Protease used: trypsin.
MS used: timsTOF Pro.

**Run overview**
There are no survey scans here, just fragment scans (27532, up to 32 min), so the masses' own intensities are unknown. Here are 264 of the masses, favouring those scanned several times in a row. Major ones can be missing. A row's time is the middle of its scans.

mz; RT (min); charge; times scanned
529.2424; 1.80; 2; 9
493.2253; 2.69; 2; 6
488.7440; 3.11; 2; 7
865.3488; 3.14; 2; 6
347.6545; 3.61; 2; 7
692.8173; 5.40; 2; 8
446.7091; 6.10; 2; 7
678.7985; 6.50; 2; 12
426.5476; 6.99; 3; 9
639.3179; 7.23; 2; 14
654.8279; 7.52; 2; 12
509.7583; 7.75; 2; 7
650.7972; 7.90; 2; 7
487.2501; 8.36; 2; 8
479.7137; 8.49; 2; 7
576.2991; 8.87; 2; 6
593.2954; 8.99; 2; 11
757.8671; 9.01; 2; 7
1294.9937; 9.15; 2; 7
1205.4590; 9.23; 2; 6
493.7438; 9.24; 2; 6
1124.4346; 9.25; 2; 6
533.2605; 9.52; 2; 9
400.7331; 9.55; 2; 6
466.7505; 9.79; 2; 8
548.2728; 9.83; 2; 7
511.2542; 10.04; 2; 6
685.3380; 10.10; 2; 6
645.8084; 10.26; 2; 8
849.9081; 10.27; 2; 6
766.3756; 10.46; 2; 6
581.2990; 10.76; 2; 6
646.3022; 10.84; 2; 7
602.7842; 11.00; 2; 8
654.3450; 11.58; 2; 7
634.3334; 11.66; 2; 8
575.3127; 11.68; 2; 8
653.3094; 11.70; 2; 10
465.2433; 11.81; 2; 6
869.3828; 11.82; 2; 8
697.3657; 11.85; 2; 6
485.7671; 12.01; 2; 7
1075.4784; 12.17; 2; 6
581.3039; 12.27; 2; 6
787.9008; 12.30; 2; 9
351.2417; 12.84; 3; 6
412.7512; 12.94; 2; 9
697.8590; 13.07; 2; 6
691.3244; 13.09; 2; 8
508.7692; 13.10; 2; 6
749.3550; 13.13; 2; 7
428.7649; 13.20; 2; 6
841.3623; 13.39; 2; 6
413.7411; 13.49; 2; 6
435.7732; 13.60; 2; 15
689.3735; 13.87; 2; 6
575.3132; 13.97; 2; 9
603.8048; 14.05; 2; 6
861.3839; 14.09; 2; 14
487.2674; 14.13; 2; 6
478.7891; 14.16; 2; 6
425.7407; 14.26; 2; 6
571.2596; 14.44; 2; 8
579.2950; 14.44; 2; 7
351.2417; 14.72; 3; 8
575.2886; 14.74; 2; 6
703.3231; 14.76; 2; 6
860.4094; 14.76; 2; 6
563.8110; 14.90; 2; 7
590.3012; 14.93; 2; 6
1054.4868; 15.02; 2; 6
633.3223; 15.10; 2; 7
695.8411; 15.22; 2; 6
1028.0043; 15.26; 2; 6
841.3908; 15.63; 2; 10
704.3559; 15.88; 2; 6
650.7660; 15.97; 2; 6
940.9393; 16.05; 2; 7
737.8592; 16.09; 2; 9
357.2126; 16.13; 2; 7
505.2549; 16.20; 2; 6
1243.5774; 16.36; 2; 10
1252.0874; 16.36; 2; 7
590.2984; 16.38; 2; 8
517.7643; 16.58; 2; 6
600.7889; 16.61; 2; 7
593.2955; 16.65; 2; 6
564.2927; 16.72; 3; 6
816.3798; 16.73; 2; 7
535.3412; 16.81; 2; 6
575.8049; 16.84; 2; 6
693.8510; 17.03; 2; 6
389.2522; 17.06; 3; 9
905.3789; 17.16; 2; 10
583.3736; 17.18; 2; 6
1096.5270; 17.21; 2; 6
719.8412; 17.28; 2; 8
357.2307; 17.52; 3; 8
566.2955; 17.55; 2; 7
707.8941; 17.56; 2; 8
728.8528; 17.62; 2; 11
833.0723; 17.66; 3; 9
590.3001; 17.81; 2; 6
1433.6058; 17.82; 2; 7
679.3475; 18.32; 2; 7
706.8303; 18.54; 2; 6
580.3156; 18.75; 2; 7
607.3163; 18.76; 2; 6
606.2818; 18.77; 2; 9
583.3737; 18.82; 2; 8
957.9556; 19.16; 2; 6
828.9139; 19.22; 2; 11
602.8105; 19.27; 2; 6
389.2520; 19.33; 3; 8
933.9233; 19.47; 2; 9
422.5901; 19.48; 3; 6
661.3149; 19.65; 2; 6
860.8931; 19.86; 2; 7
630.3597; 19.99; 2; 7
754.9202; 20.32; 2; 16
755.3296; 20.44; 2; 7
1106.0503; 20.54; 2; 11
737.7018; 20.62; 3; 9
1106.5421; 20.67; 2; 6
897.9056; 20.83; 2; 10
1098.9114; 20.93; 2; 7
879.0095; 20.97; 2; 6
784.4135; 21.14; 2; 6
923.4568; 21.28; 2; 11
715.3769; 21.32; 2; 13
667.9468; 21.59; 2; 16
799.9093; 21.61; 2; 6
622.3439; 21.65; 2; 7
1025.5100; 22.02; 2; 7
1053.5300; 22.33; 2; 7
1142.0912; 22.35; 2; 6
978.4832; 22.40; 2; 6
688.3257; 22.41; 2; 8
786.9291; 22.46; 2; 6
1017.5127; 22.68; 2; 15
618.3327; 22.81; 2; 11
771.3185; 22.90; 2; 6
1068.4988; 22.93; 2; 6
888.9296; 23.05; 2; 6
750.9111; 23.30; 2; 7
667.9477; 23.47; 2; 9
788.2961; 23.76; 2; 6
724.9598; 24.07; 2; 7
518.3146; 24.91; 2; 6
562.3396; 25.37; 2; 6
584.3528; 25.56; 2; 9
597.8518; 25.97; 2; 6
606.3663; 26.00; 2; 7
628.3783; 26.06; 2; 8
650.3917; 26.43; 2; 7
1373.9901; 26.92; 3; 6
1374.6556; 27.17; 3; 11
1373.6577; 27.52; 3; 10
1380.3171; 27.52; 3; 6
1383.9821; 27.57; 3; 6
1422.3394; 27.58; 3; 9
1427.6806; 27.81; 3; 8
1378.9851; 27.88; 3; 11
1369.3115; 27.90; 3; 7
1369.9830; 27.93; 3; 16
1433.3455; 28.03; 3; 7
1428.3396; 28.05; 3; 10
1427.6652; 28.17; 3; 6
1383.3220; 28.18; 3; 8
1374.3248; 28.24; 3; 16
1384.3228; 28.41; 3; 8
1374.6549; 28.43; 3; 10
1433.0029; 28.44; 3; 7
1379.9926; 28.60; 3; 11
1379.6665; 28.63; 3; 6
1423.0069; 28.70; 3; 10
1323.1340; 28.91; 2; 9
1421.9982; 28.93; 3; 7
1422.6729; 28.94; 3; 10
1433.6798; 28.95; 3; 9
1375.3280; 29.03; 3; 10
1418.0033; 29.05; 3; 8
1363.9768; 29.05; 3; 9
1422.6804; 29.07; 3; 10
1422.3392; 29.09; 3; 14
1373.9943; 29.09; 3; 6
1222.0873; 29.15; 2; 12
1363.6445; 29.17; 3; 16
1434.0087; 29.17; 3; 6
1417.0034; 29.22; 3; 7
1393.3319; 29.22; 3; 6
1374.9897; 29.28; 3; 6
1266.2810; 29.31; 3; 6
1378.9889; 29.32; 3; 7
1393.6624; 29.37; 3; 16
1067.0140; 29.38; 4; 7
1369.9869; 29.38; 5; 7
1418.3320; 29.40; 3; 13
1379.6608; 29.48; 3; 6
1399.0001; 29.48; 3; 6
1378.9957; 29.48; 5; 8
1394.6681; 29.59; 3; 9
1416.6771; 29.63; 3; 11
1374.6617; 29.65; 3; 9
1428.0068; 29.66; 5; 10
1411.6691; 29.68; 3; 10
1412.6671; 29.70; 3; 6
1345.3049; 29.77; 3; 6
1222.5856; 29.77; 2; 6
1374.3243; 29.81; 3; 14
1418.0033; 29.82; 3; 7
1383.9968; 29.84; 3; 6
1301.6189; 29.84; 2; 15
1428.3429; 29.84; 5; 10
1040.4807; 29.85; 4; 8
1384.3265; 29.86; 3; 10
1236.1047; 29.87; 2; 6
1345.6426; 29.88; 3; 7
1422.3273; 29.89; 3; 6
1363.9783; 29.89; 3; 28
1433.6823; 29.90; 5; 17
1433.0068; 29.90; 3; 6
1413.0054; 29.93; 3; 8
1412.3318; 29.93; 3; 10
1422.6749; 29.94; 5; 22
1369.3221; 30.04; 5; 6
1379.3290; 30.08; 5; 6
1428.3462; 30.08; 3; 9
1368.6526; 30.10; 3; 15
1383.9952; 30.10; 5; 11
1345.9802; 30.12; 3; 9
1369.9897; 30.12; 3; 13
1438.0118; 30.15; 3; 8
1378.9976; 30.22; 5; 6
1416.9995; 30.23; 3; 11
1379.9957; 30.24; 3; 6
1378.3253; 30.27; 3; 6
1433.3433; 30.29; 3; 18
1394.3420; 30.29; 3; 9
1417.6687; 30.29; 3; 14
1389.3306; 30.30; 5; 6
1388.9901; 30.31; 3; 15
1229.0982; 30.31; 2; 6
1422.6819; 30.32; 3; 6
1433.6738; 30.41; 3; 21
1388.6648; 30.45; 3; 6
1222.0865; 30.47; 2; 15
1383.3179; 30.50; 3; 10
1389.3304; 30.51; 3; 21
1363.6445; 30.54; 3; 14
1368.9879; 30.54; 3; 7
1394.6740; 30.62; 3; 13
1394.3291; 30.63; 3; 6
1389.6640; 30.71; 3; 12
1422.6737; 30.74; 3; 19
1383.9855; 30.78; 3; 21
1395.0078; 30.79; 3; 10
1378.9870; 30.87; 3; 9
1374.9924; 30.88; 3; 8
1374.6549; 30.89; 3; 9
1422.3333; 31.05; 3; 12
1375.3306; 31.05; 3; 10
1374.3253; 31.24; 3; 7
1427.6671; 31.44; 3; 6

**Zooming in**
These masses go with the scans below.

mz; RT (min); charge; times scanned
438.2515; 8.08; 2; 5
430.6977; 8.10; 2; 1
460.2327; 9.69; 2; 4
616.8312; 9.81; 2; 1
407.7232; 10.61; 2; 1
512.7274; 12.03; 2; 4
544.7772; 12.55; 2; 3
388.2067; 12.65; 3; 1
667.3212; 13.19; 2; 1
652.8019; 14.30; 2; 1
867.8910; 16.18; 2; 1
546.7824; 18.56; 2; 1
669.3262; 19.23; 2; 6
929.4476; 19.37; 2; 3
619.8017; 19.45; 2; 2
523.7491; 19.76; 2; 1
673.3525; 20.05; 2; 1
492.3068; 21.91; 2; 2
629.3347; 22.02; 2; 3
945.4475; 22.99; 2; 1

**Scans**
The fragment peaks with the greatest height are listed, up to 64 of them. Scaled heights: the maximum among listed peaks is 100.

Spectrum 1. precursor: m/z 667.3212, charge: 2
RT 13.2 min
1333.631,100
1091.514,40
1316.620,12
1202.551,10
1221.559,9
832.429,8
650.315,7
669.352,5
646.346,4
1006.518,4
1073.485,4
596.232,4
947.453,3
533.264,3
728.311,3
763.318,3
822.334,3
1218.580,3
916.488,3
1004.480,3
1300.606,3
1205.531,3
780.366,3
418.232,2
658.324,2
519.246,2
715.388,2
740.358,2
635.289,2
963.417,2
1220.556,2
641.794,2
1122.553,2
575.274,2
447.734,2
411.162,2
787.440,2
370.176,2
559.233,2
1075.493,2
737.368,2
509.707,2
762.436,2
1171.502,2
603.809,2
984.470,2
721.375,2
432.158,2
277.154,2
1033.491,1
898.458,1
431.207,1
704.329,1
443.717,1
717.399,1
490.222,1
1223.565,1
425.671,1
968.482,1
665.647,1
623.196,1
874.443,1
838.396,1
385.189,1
Sequences that fit:
#1 IESGDWLDRDK - 99%
What each peak is: 533.264 y4, 646.346 y5, 658.324 p-H2O^2, 832.429 y6, 947.453 y7, 1004.480 y8, 1073.485 y9-H2O, 1091.514 y9, 1202.551 y10-H2O, 1220.556 y10, 1333.631 p

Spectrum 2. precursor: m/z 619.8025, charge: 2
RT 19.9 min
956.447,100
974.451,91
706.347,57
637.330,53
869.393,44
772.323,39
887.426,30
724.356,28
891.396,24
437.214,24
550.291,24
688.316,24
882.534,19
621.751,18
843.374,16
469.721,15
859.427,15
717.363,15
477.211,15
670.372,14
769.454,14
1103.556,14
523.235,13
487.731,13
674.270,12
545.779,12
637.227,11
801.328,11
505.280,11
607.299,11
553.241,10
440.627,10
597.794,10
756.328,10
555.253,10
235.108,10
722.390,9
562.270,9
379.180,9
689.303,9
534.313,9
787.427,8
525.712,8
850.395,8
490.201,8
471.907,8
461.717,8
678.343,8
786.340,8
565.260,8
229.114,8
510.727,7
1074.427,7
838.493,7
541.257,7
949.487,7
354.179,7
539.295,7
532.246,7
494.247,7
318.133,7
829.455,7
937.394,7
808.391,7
Sequences that fit:
#1 IAHDISSYSFV - 99%
What each peak is: 235.108 int SF, 437.214 b4, 487.731 b9^2, 550.291 b5, 637.330 b6, 689.303 y6, 706.347 b7-H2O, 724.356 b7, 859.427 a8, 887.426 b8, 956.447 b9-H2O, 974.451 b9

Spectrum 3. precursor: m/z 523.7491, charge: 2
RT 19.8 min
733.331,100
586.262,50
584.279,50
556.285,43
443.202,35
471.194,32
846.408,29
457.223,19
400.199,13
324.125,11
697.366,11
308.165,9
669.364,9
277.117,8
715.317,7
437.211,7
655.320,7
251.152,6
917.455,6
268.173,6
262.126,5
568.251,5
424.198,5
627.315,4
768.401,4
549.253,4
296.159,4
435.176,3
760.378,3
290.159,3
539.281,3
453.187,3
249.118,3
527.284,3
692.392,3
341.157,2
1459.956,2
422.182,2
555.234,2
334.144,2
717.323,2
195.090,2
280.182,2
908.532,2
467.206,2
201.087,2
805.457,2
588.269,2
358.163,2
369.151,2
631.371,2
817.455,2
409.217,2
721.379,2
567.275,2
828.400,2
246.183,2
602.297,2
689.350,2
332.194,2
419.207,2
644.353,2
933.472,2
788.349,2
Sequences that fit:
#1 EAIFEGHIM - 99%
What each peak is: 201.087 b2, 277.117 int FE, 296.159 b3-H2O, 332.194 int AIF, 358.163 y6-H2O^2, 400.199 y3, 437.211 int EGHI, 457.223 y4, 471.194 int FEGH, 568.251 y5-H2O, 586.262 y5, 715.317 y6-H2O, 733.331 y6, 828.400 y7-H2O, 846.408 y7, 917.455 y8

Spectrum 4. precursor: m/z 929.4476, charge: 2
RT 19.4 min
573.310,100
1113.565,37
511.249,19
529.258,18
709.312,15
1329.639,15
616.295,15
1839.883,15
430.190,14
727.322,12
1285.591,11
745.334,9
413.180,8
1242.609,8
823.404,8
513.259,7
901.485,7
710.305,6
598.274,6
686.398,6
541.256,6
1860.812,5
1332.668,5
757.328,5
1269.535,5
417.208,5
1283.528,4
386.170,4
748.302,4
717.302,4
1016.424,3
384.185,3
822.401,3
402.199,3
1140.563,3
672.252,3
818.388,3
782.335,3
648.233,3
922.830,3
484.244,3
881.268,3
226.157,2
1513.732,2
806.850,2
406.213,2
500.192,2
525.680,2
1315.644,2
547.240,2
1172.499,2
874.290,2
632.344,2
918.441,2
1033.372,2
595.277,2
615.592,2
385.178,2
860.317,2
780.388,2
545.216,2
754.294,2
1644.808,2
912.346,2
Sequences that fit:
#1 DVNTVSEPDSQIPPGFR - 99%
What each peak is: 402.199 a4, 430.190 b4, 511.249 b5-H2O, 529.258 b5, 541.256 int PDSQI, 573.310 y5, 598.274 b6-H2O, 616.295 b6, 686.398 y6, 727.322 b7-H2O, 745.334 b7, 822.401 y15^2, 901.485 y8, 1113.565 y10, 1172.499 b11, 1242.609 y11, 1285.591 b12, 1329.639 y12

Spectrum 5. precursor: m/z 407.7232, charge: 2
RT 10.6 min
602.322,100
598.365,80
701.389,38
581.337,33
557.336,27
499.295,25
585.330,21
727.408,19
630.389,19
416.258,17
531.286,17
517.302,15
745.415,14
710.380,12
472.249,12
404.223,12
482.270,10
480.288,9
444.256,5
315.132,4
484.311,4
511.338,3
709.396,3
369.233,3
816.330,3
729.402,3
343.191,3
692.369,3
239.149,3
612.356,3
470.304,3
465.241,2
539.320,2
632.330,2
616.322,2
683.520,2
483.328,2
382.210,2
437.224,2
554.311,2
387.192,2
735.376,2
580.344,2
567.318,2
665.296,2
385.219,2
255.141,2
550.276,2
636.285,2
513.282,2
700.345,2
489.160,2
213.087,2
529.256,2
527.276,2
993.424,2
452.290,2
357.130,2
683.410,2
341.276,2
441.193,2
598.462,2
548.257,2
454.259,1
Sequences that fit:
#1 SEVRLPN - 99%
What each peak is: 213.087 y2-NH3, 343.191 y3, 385.219 int EVR, 444.256 a4, 472.249 b4, 482.270 y4-NH3, 499.295 y4, 557.336 a5, 567.318 b5-H2O, 581.337 y5-NH3, 585.330 b5, 598.365 y5, 709.396 y6-H2O, 710.380 y6-NH3, 727.408 y6

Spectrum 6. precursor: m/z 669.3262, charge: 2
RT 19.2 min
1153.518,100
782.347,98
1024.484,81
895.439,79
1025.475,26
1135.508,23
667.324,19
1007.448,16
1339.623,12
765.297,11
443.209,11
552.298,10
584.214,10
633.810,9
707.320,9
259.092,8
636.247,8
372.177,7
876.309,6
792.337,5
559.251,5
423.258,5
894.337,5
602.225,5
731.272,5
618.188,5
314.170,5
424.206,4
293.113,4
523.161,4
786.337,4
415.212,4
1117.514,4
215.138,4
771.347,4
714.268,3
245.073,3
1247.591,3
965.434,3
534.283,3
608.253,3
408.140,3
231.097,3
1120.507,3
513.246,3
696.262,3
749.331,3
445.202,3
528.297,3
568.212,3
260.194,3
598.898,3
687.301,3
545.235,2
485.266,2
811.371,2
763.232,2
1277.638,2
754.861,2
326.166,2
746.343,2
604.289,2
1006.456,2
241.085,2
Sequences that fit:
#1 ALEELDDEYLK - 99%
What each peak is: 231.097 int EE-CO, 245.073 int DE, 259.092 int EE, 260.194 y2, 293.113 int EY, 314.170 b3, 408.140 int DEY, 423.258 y3, 443.209 b4, 523.161 int DDEY, 534.283 y4-H2O, 552.298 y4, 633.810 y10^2, 667.324 y5, 782.347 y6, 786.337 b7, 895.439 y7, 1006.456 y8-H2O, 1007.448 y8-NH3, 1024.484 y8, 1135.508 y9-H2O, 1153.518 y9

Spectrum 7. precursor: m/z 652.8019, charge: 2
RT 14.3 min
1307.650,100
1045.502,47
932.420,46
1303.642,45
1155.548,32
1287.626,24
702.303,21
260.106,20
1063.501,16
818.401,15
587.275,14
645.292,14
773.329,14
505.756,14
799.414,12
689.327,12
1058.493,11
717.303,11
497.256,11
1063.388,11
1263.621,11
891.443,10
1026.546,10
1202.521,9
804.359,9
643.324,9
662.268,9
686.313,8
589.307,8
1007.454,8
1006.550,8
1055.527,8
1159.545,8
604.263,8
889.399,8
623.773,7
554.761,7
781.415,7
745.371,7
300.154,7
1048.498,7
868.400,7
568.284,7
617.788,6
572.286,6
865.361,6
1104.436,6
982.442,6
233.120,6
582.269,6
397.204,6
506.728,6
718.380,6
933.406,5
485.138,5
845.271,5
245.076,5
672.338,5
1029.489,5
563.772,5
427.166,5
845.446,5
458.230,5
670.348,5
Sequences that fit:
#1 MQIDSKPEELD - 85%
What each peak is: 260.106 b2, 686.313 b6-NH3, 932.420 y8, 1045.502 y9, 1155.548 y10-H2O

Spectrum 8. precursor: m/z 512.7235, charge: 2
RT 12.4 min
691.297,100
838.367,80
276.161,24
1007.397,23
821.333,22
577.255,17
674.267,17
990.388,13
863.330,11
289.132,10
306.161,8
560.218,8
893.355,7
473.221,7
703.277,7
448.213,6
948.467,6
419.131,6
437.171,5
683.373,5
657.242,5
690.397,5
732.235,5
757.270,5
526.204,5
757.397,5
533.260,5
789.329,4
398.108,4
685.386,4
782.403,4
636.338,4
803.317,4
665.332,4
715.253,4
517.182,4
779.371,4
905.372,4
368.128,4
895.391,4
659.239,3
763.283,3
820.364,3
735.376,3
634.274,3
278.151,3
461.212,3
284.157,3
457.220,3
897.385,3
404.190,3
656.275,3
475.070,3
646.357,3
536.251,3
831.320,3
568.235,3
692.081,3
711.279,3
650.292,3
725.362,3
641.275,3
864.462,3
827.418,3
Sequences that fit:
#1 WFNEGDTR - 99%
What each peak is: 289.132 y5^2, 306.161 a2, 448.213 y4, 560.218 b4-NH3, 577.255 y5, 674.267 y6-NH3, 691.297 y6, 820.364 y7-H2O, 821.333 y7-NH3, 838.367 y7

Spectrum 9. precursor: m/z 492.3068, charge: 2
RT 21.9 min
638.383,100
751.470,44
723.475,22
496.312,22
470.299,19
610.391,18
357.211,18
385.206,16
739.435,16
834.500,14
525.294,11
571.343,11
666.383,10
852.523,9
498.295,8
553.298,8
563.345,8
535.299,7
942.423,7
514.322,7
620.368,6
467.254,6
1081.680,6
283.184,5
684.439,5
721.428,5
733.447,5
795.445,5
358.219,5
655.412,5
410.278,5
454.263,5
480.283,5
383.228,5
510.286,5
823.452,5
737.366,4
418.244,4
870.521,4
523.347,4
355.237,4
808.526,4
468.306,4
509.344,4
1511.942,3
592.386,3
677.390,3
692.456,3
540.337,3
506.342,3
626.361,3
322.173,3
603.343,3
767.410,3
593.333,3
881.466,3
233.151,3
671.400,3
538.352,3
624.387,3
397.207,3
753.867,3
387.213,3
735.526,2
Sequences that fit:
#1 LKDLPAITL - 99%
What each peak is: 233.151 y2, 357.211 b3, 383.228 int PAIT, 397.207 int DLPA, 418.244 b8-NH3^2, 454.263 int KDLP, 470.299 b4, 496.312 y5-H2O, 514.322 y5, 610.391 a6, 620.368 b6-H2O, 638.383 b6, 723.475 a7, 733.447 b7-H2O, 751.470 b7, 834.500 b8-H2O, 852.523 b8, 870.521 y8

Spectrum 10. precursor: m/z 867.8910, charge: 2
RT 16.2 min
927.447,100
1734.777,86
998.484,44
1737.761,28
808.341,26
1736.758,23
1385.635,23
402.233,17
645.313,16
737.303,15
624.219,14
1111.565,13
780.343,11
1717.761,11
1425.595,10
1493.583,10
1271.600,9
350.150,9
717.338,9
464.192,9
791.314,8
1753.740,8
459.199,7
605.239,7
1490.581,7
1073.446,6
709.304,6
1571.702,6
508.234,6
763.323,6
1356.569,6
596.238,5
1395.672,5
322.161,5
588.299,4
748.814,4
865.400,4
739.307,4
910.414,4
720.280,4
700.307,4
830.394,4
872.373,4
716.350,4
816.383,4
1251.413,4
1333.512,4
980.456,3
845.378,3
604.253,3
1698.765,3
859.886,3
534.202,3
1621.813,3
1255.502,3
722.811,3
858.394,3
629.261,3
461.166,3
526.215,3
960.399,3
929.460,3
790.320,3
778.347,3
Sequences that fit: unassigned

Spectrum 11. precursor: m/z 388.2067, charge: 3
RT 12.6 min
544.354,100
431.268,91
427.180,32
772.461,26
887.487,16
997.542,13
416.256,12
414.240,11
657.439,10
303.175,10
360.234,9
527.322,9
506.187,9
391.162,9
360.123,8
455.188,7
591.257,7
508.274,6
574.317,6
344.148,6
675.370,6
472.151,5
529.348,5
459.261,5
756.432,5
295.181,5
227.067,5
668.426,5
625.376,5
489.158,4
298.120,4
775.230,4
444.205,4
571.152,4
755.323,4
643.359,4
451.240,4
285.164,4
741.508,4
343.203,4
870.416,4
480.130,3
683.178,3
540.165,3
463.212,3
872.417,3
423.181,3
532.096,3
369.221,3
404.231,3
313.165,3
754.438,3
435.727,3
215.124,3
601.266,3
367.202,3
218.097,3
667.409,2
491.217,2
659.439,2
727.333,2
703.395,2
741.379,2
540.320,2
Sequences that fit:
#1 FQDDILAGRK - 90%
What each peak is: 285.164 int AGR, 343.203 y3-NH3, 360.234 y3, 391.162 b3, 414.240 y4-NH3, 431.268 y4, 489.158 b4-NH3, 506.187 b4, 508.274 y9^2, 527.322 y5-NH3, 544.354 y5, 601.266 b5-H2O, 657.439 y6, 772.461 y7, 887.487 y8, 997.542 y9-H2O

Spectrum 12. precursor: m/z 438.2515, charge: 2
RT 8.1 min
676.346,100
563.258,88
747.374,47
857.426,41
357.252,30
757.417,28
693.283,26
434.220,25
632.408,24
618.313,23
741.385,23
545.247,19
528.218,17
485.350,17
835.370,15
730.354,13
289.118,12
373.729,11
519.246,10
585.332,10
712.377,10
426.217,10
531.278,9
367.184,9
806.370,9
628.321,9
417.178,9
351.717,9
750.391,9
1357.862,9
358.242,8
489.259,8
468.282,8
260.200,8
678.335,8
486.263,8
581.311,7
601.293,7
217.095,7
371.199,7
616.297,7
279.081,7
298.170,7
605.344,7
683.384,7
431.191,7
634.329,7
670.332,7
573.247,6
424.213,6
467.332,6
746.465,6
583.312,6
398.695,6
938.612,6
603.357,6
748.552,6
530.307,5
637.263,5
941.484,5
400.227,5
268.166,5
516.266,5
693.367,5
Sequences that fit:
#1 ENFKPLK - 35%
#2 ENFKPIK - 35%
The sequence fits with Ile and with Leu.
What each peak is, assuming the first: 260.200 y2, 357.252 y3, 373.729 y6^2, 467.332 y4-H2O, 485.350 y4, 519.246 b4, 616.297 b5, 632.408 y5, 712.377 b6-NH3, 746.465 y6

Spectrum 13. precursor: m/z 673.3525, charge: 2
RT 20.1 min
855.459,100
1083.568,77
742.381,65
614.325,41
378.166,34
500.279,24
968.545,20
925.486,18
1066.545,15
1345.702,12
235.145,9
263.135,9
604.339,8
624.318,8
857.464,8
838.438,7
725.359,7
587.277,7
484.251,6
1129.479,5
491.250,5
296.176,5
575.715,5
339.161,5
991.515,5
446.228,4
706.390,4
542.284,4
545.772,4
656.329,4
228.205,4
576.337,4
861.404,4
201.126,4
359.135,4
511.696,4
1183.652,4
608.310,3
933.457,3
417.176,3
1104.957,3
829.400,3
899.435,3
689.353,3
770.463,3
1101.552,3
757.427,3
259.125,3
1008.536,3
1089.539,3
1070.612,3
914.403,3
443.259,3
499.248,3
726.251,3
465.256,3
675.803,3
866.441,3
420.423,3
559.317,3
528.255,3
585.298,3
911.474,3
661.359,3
Sequences that fit:
#1 YVDILQNPDIR - 99%
What each peak is: 235.145 a2, 263.135 b2, 378.166 b3, 491.250 b4, 500.279 y4, 542.284 y9^2, 576.337 a5, 604.339 b5, 614.325 y5, 725.359 y6-NH3, 742.381 y6, 829.400 b7-NH3, 838.438 y7-NH3, 855.459 y7, 925.486 b8-H2O, 968.545 y8, 1066.545 y9-NH3, 1083.568 y9, 1345.702 p

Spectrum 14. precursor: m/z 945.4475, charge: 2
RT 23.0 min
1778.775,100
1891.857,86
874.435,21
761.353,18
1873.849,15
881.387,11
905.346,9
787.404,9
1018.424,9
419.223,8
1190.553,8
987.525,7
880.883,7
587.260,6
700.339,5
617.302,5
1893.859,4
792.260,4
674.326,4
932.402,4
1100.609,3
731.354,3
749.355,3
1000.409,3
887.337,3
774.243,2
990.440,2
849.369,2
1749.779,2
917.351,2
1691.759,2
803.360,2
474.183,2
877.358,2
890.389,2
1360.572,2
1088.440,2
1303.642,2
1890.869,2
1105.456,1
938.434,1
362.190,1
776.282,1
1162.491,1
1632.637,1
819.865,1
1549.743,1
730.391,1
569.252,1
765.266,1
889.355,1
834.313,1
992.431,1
Sequences that fit:
#1 SEQELIPIMPTEEMSR - 45%
#2 SEQEIIPLMPTEEMSR - 45%
The sequence fits with Ile and with Leu.
What each peak is, assuming the first: 474.183 b4, 569.252 b5-H2O, 587.260 b5, 700.339 b6, 849.369 y7, 1190.553 y10, 1303.642 y11

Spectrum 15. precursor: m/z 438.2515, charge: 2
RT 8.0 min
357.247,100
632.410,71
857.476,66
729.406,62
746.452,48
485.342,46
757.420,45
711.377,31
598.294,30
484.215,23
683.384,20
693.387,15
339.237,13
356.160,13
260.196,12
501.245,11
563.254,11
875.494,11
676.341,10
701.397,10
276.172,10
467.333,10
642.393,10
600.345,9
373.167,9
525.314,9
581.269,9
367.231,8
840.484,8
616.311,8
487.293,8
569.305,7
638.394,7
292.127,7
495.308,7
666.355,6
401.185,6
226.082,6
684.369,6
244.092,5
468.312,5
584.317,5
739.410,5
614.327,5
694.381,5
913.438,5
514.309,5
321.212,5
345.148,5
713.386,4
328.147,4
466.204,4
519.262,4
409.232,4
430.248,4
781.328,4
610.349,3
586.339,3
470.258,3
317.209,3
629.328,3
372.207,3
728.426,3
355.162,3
Sequences that fit:
#1 ENFKPLK - 50%
#2 ENFKPIK - 50%
The sequence fits with Ile and with Leu.
What each peak is, assuming the first: 226.082 b2-H2O, 244.092 b2, 260.196 y2, 276.172 int FK, 339.237 y3-H2O, 357.247 y3, 467.333 y4-H2O, 468.312 y4-NH3, 485.342 y4, 501.245 b4-H2O, 519.262 b4, 598.294 b5-H2O, 616.311 b5, 632.410 y5, 711.377 b6-H2O, 746.452 y6, 875.494 p

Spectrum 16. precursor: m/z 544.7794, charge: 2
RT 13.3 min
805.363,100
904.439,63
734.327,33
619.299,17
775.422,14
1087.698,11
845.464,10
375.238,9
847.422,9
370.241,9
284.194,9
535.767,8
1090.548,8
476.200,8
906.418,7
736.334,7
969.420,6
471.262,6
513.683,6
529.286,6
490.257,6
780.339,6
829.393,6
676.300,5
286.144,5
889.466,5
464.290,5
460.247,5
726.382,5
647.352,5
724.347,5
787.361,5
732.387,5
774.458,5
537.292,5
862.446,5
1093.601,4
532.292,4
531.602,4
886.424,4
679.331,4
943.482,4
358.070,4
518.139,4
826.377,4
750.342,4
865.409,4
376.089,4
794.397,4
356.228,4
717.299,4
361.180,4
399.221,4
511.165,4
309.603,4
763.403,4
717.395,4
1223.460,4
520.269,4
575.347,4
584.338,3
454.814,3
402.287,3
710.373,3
Sequences that fit:
#1 ALVADEDLSR - 99%
What each peak is: 284.194 b3, 375.238 y3, 399.221 int LVAD, 490.257 y4, 535.767 p-H2O^2, 619.299 y5, 717.299 y6-NH3, 734.327 y6, 787.361 y7-H2O, 805.363 y7, 886.424 y8-H2O, 904.439 y8

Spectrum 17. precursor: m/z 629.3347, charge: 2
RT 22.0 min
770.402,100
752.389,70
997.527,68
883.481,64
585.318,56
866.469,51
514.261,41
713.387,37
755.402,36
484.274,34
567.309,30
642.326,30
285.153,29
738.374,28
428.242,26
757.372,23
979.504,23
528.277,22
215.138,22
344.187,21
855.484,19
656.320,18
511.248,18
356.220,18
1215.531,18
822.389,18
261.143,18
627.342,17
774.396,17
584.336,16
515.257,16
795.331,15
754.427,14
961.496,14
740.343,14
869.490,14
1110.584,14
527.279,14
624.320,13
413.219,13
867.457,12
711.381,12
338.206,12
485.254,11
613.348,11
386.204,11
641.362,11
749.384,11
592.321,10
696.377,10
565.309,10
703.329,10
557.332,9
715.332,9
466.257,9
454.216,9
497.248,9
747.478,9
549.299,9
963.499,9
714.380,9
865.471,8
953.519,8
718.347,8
Sequences that fit:
#1 EILQTQGLNIE - 99%
What each peak is: 215.138 a2, 261.143 y2, 285.153 int GLN, 338.206 b3-H2O, 356.220 b3, 484.274 b4, 527.279 y5-H2O, 567.309 b5-H2O, 585.318 b5, 656.320 y6-NH3, 713.387 b6, 752.389 b7-H2O, 757.372 y7-NH3, 770.402 b7, 774.396 y7, 855.484 a8, 865.471 b8-H2O, 883.481 b8, 997.527 b9

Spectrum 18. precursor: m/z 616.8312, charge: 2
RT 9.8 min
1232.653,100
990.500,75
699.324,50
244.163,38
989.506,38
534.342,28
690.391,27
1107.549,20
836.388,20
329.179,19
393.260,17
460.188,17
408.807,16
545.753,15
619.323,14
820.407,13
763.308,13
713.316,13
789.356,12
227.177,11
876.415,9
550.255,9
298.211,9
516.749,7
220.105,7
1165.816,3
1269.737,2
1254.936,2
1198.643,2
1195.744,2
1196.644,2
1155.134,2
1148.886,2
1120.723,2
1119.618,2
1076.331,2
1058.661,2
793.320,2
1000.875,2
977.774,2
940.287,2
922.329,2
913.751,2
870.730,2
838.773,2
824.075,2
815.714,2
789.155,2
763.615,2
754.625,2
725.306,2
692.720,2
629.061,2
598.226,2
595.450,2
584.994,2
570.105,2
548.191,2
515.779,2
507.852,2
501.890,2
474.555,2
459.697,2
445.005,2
Sequences that fit:
#1 LIAVHPENDPK - 95%
What each peak is: 227.177 b2, 244.163 y2, 298.211 b3, 534.342 b5, 699.324 y6, 836.388 y7, 989.506 b9, 1232.653 p

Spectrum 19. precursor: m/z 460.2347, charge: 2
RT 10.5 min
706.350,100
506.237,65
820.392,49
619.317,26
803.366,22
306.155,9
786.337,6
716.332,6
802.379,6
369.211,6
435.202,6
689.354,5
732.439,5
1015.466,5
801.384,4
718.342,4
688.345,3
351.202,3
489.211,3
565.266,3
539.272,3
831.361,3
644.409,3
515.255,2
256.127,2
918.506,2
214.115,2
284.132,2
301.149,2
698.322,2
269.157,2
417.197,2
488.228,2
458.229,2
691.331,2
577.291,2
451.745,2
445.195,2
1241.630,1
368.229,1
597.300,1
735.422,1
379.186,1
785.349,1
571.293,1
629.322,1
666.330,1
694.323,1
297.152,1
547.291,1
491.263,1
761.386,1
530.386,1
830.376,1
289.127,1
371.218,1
Sequences that fit:
#1 VNSIAEMR - 99%
What each peak is: 214.115 b2, 289.127 y2-NH3, 301.149 b3, 306.155 y2, 417.197 y3-H2O, 435.202 y3, 488.228 y4-H2O, 489.211 y4-NH3, 506.237 y4, 619.317 y5, 688.345 y6-H2O, 706.350 y6, 802.379 y7-H2O, 803.366 y7-NH3, 820.392 y7

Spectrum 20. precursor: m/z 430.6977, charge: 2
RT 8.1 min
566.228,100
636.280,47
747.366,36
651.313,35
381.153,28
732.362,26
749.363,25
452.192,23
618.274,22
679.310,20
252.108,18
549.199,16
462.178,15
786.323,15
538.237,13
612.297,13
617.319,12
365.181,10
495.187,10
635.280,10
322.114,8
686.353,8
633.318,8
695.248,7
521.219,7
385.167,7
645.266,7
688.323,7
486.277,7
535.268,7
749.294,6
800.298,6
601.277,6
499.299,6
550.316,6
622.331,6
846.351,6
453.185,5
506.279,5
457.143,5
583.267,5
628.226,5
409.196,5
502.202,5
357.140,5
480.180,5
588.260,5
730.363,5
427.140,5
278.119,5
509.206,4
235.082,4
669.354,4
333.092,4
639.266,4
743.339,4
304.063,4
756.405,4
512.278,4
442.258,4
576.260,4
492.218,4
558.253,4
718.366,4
Sequences that fit:
#1 NHEAGGIY - 98%
What each peak is: 235.082 b2-NH3, 252.108 b2, 381.153 b3, 452.192 b4, 509.206 b5, 538.237 a6, 549.199 b6-NH3, 566.228 b6, 651.313 a7, 679.310 b7

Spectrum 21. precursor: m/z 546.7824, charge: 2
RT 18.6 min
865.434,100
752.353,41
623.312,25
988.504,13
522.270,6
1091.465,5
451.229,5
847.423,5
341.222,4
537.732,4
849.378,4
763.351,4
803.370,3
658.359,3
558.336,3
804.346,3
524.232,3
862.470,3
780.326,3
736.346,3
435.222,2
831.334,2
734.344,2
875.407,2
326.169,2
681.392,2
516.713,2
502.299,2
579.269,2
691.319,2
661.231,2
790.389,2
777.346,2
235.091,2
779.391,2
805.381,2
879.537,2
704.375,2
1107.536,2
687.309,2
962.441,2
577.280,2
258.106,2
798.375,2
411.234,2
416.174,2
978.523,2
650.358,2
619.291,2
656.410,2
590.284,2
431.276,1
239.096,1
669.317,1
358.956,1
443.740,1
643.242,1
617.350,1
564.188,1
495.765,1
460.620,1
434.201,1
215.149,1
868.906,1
Sequences that fit:
#1 NIIETAFER - 99%
What each peak is: 341.222 b3, 434.201 y3-NH3, 451.229 y3, 522.270 y4, 623.312 y5, 734.344 y6-H2O, 752.353 y6, 847.423 y7-H2O, 865.434 y7, 978.523 y8

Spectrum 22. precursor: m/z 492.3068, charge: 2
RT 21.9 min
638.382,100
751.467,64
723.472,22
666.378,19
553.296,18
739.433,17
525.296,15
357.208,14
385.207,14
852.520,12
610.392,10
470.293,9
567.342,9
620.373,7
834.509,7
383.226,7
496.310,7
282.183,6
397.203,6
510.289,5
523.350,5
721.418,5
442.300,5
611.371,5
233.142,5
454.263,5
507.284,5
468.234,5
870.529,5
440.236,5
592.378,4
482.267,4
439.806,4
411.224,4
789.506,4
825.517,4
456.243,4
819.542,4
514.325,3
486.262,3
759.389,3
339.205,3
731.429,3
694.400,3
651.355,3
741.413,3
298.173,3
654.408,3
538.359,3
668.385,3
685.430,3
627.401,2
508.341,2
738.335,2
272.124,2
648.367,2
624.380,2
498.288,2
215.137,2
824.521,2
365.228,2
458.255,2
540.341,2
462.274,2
Same precursor as scan 9 and at about the same time. Recurring here: scan 9's b3, b4, b6, b7, b8, y5 and y8.
Sequences that fit:
#1 LKDLPAITL - 99%
What each peak is: 215.137 y2-H2O, 339.205 b3-H2O, 357.208 b3, 383.226 int PAIT, 397.203 int DLPA, 442.300 a4, 454.263 int KDLP, 470.293 b4, 496.310 y5-H2O, 514.325 y5, 567.342 b5, 620.373 b6-H2O, 627.401 y6, 638.382 b6, 723.472 a7, 751.467 b7, 824.521 a8, 834.509 b8-H2O, 852.520 b8, 870.529 y8

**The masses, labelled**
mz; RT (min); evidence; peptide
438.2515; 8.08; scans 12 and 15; ENFKPLK (I or L uncertain)
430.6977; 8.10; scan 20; NHEAGGIY
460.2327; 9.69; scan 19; VNSIAEMR
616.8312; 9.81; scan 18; LIAVHPENDPK
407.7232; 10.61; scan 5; SEVRLPN
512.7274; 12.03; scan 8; WFNEGDTR
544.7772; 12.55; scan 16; ALVADEDLSR
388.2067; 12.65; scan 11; FQDDILAGRK
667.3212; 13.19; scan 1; IESGDWLDRDK
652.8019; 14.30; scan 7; MQIDSKPEELD
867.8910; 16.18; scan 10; unassigned
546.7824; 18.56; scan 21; NIIETAFER
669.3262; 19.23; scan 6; ALEELDDEYLK
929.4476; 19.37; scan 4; DVNTVSEPDSQIPPGFR
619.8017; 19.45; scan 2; IAHDISSYSFV
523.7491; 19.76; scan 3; EAIFEGHIM
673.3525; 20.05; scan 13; YVDILQNPDIR
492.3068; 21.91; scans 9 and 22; LKDLPAITL
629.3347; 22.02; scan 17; EILQTQGLNIE
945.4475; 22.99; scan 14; SEQELIPIMPTEEMSR (I or L uncertain)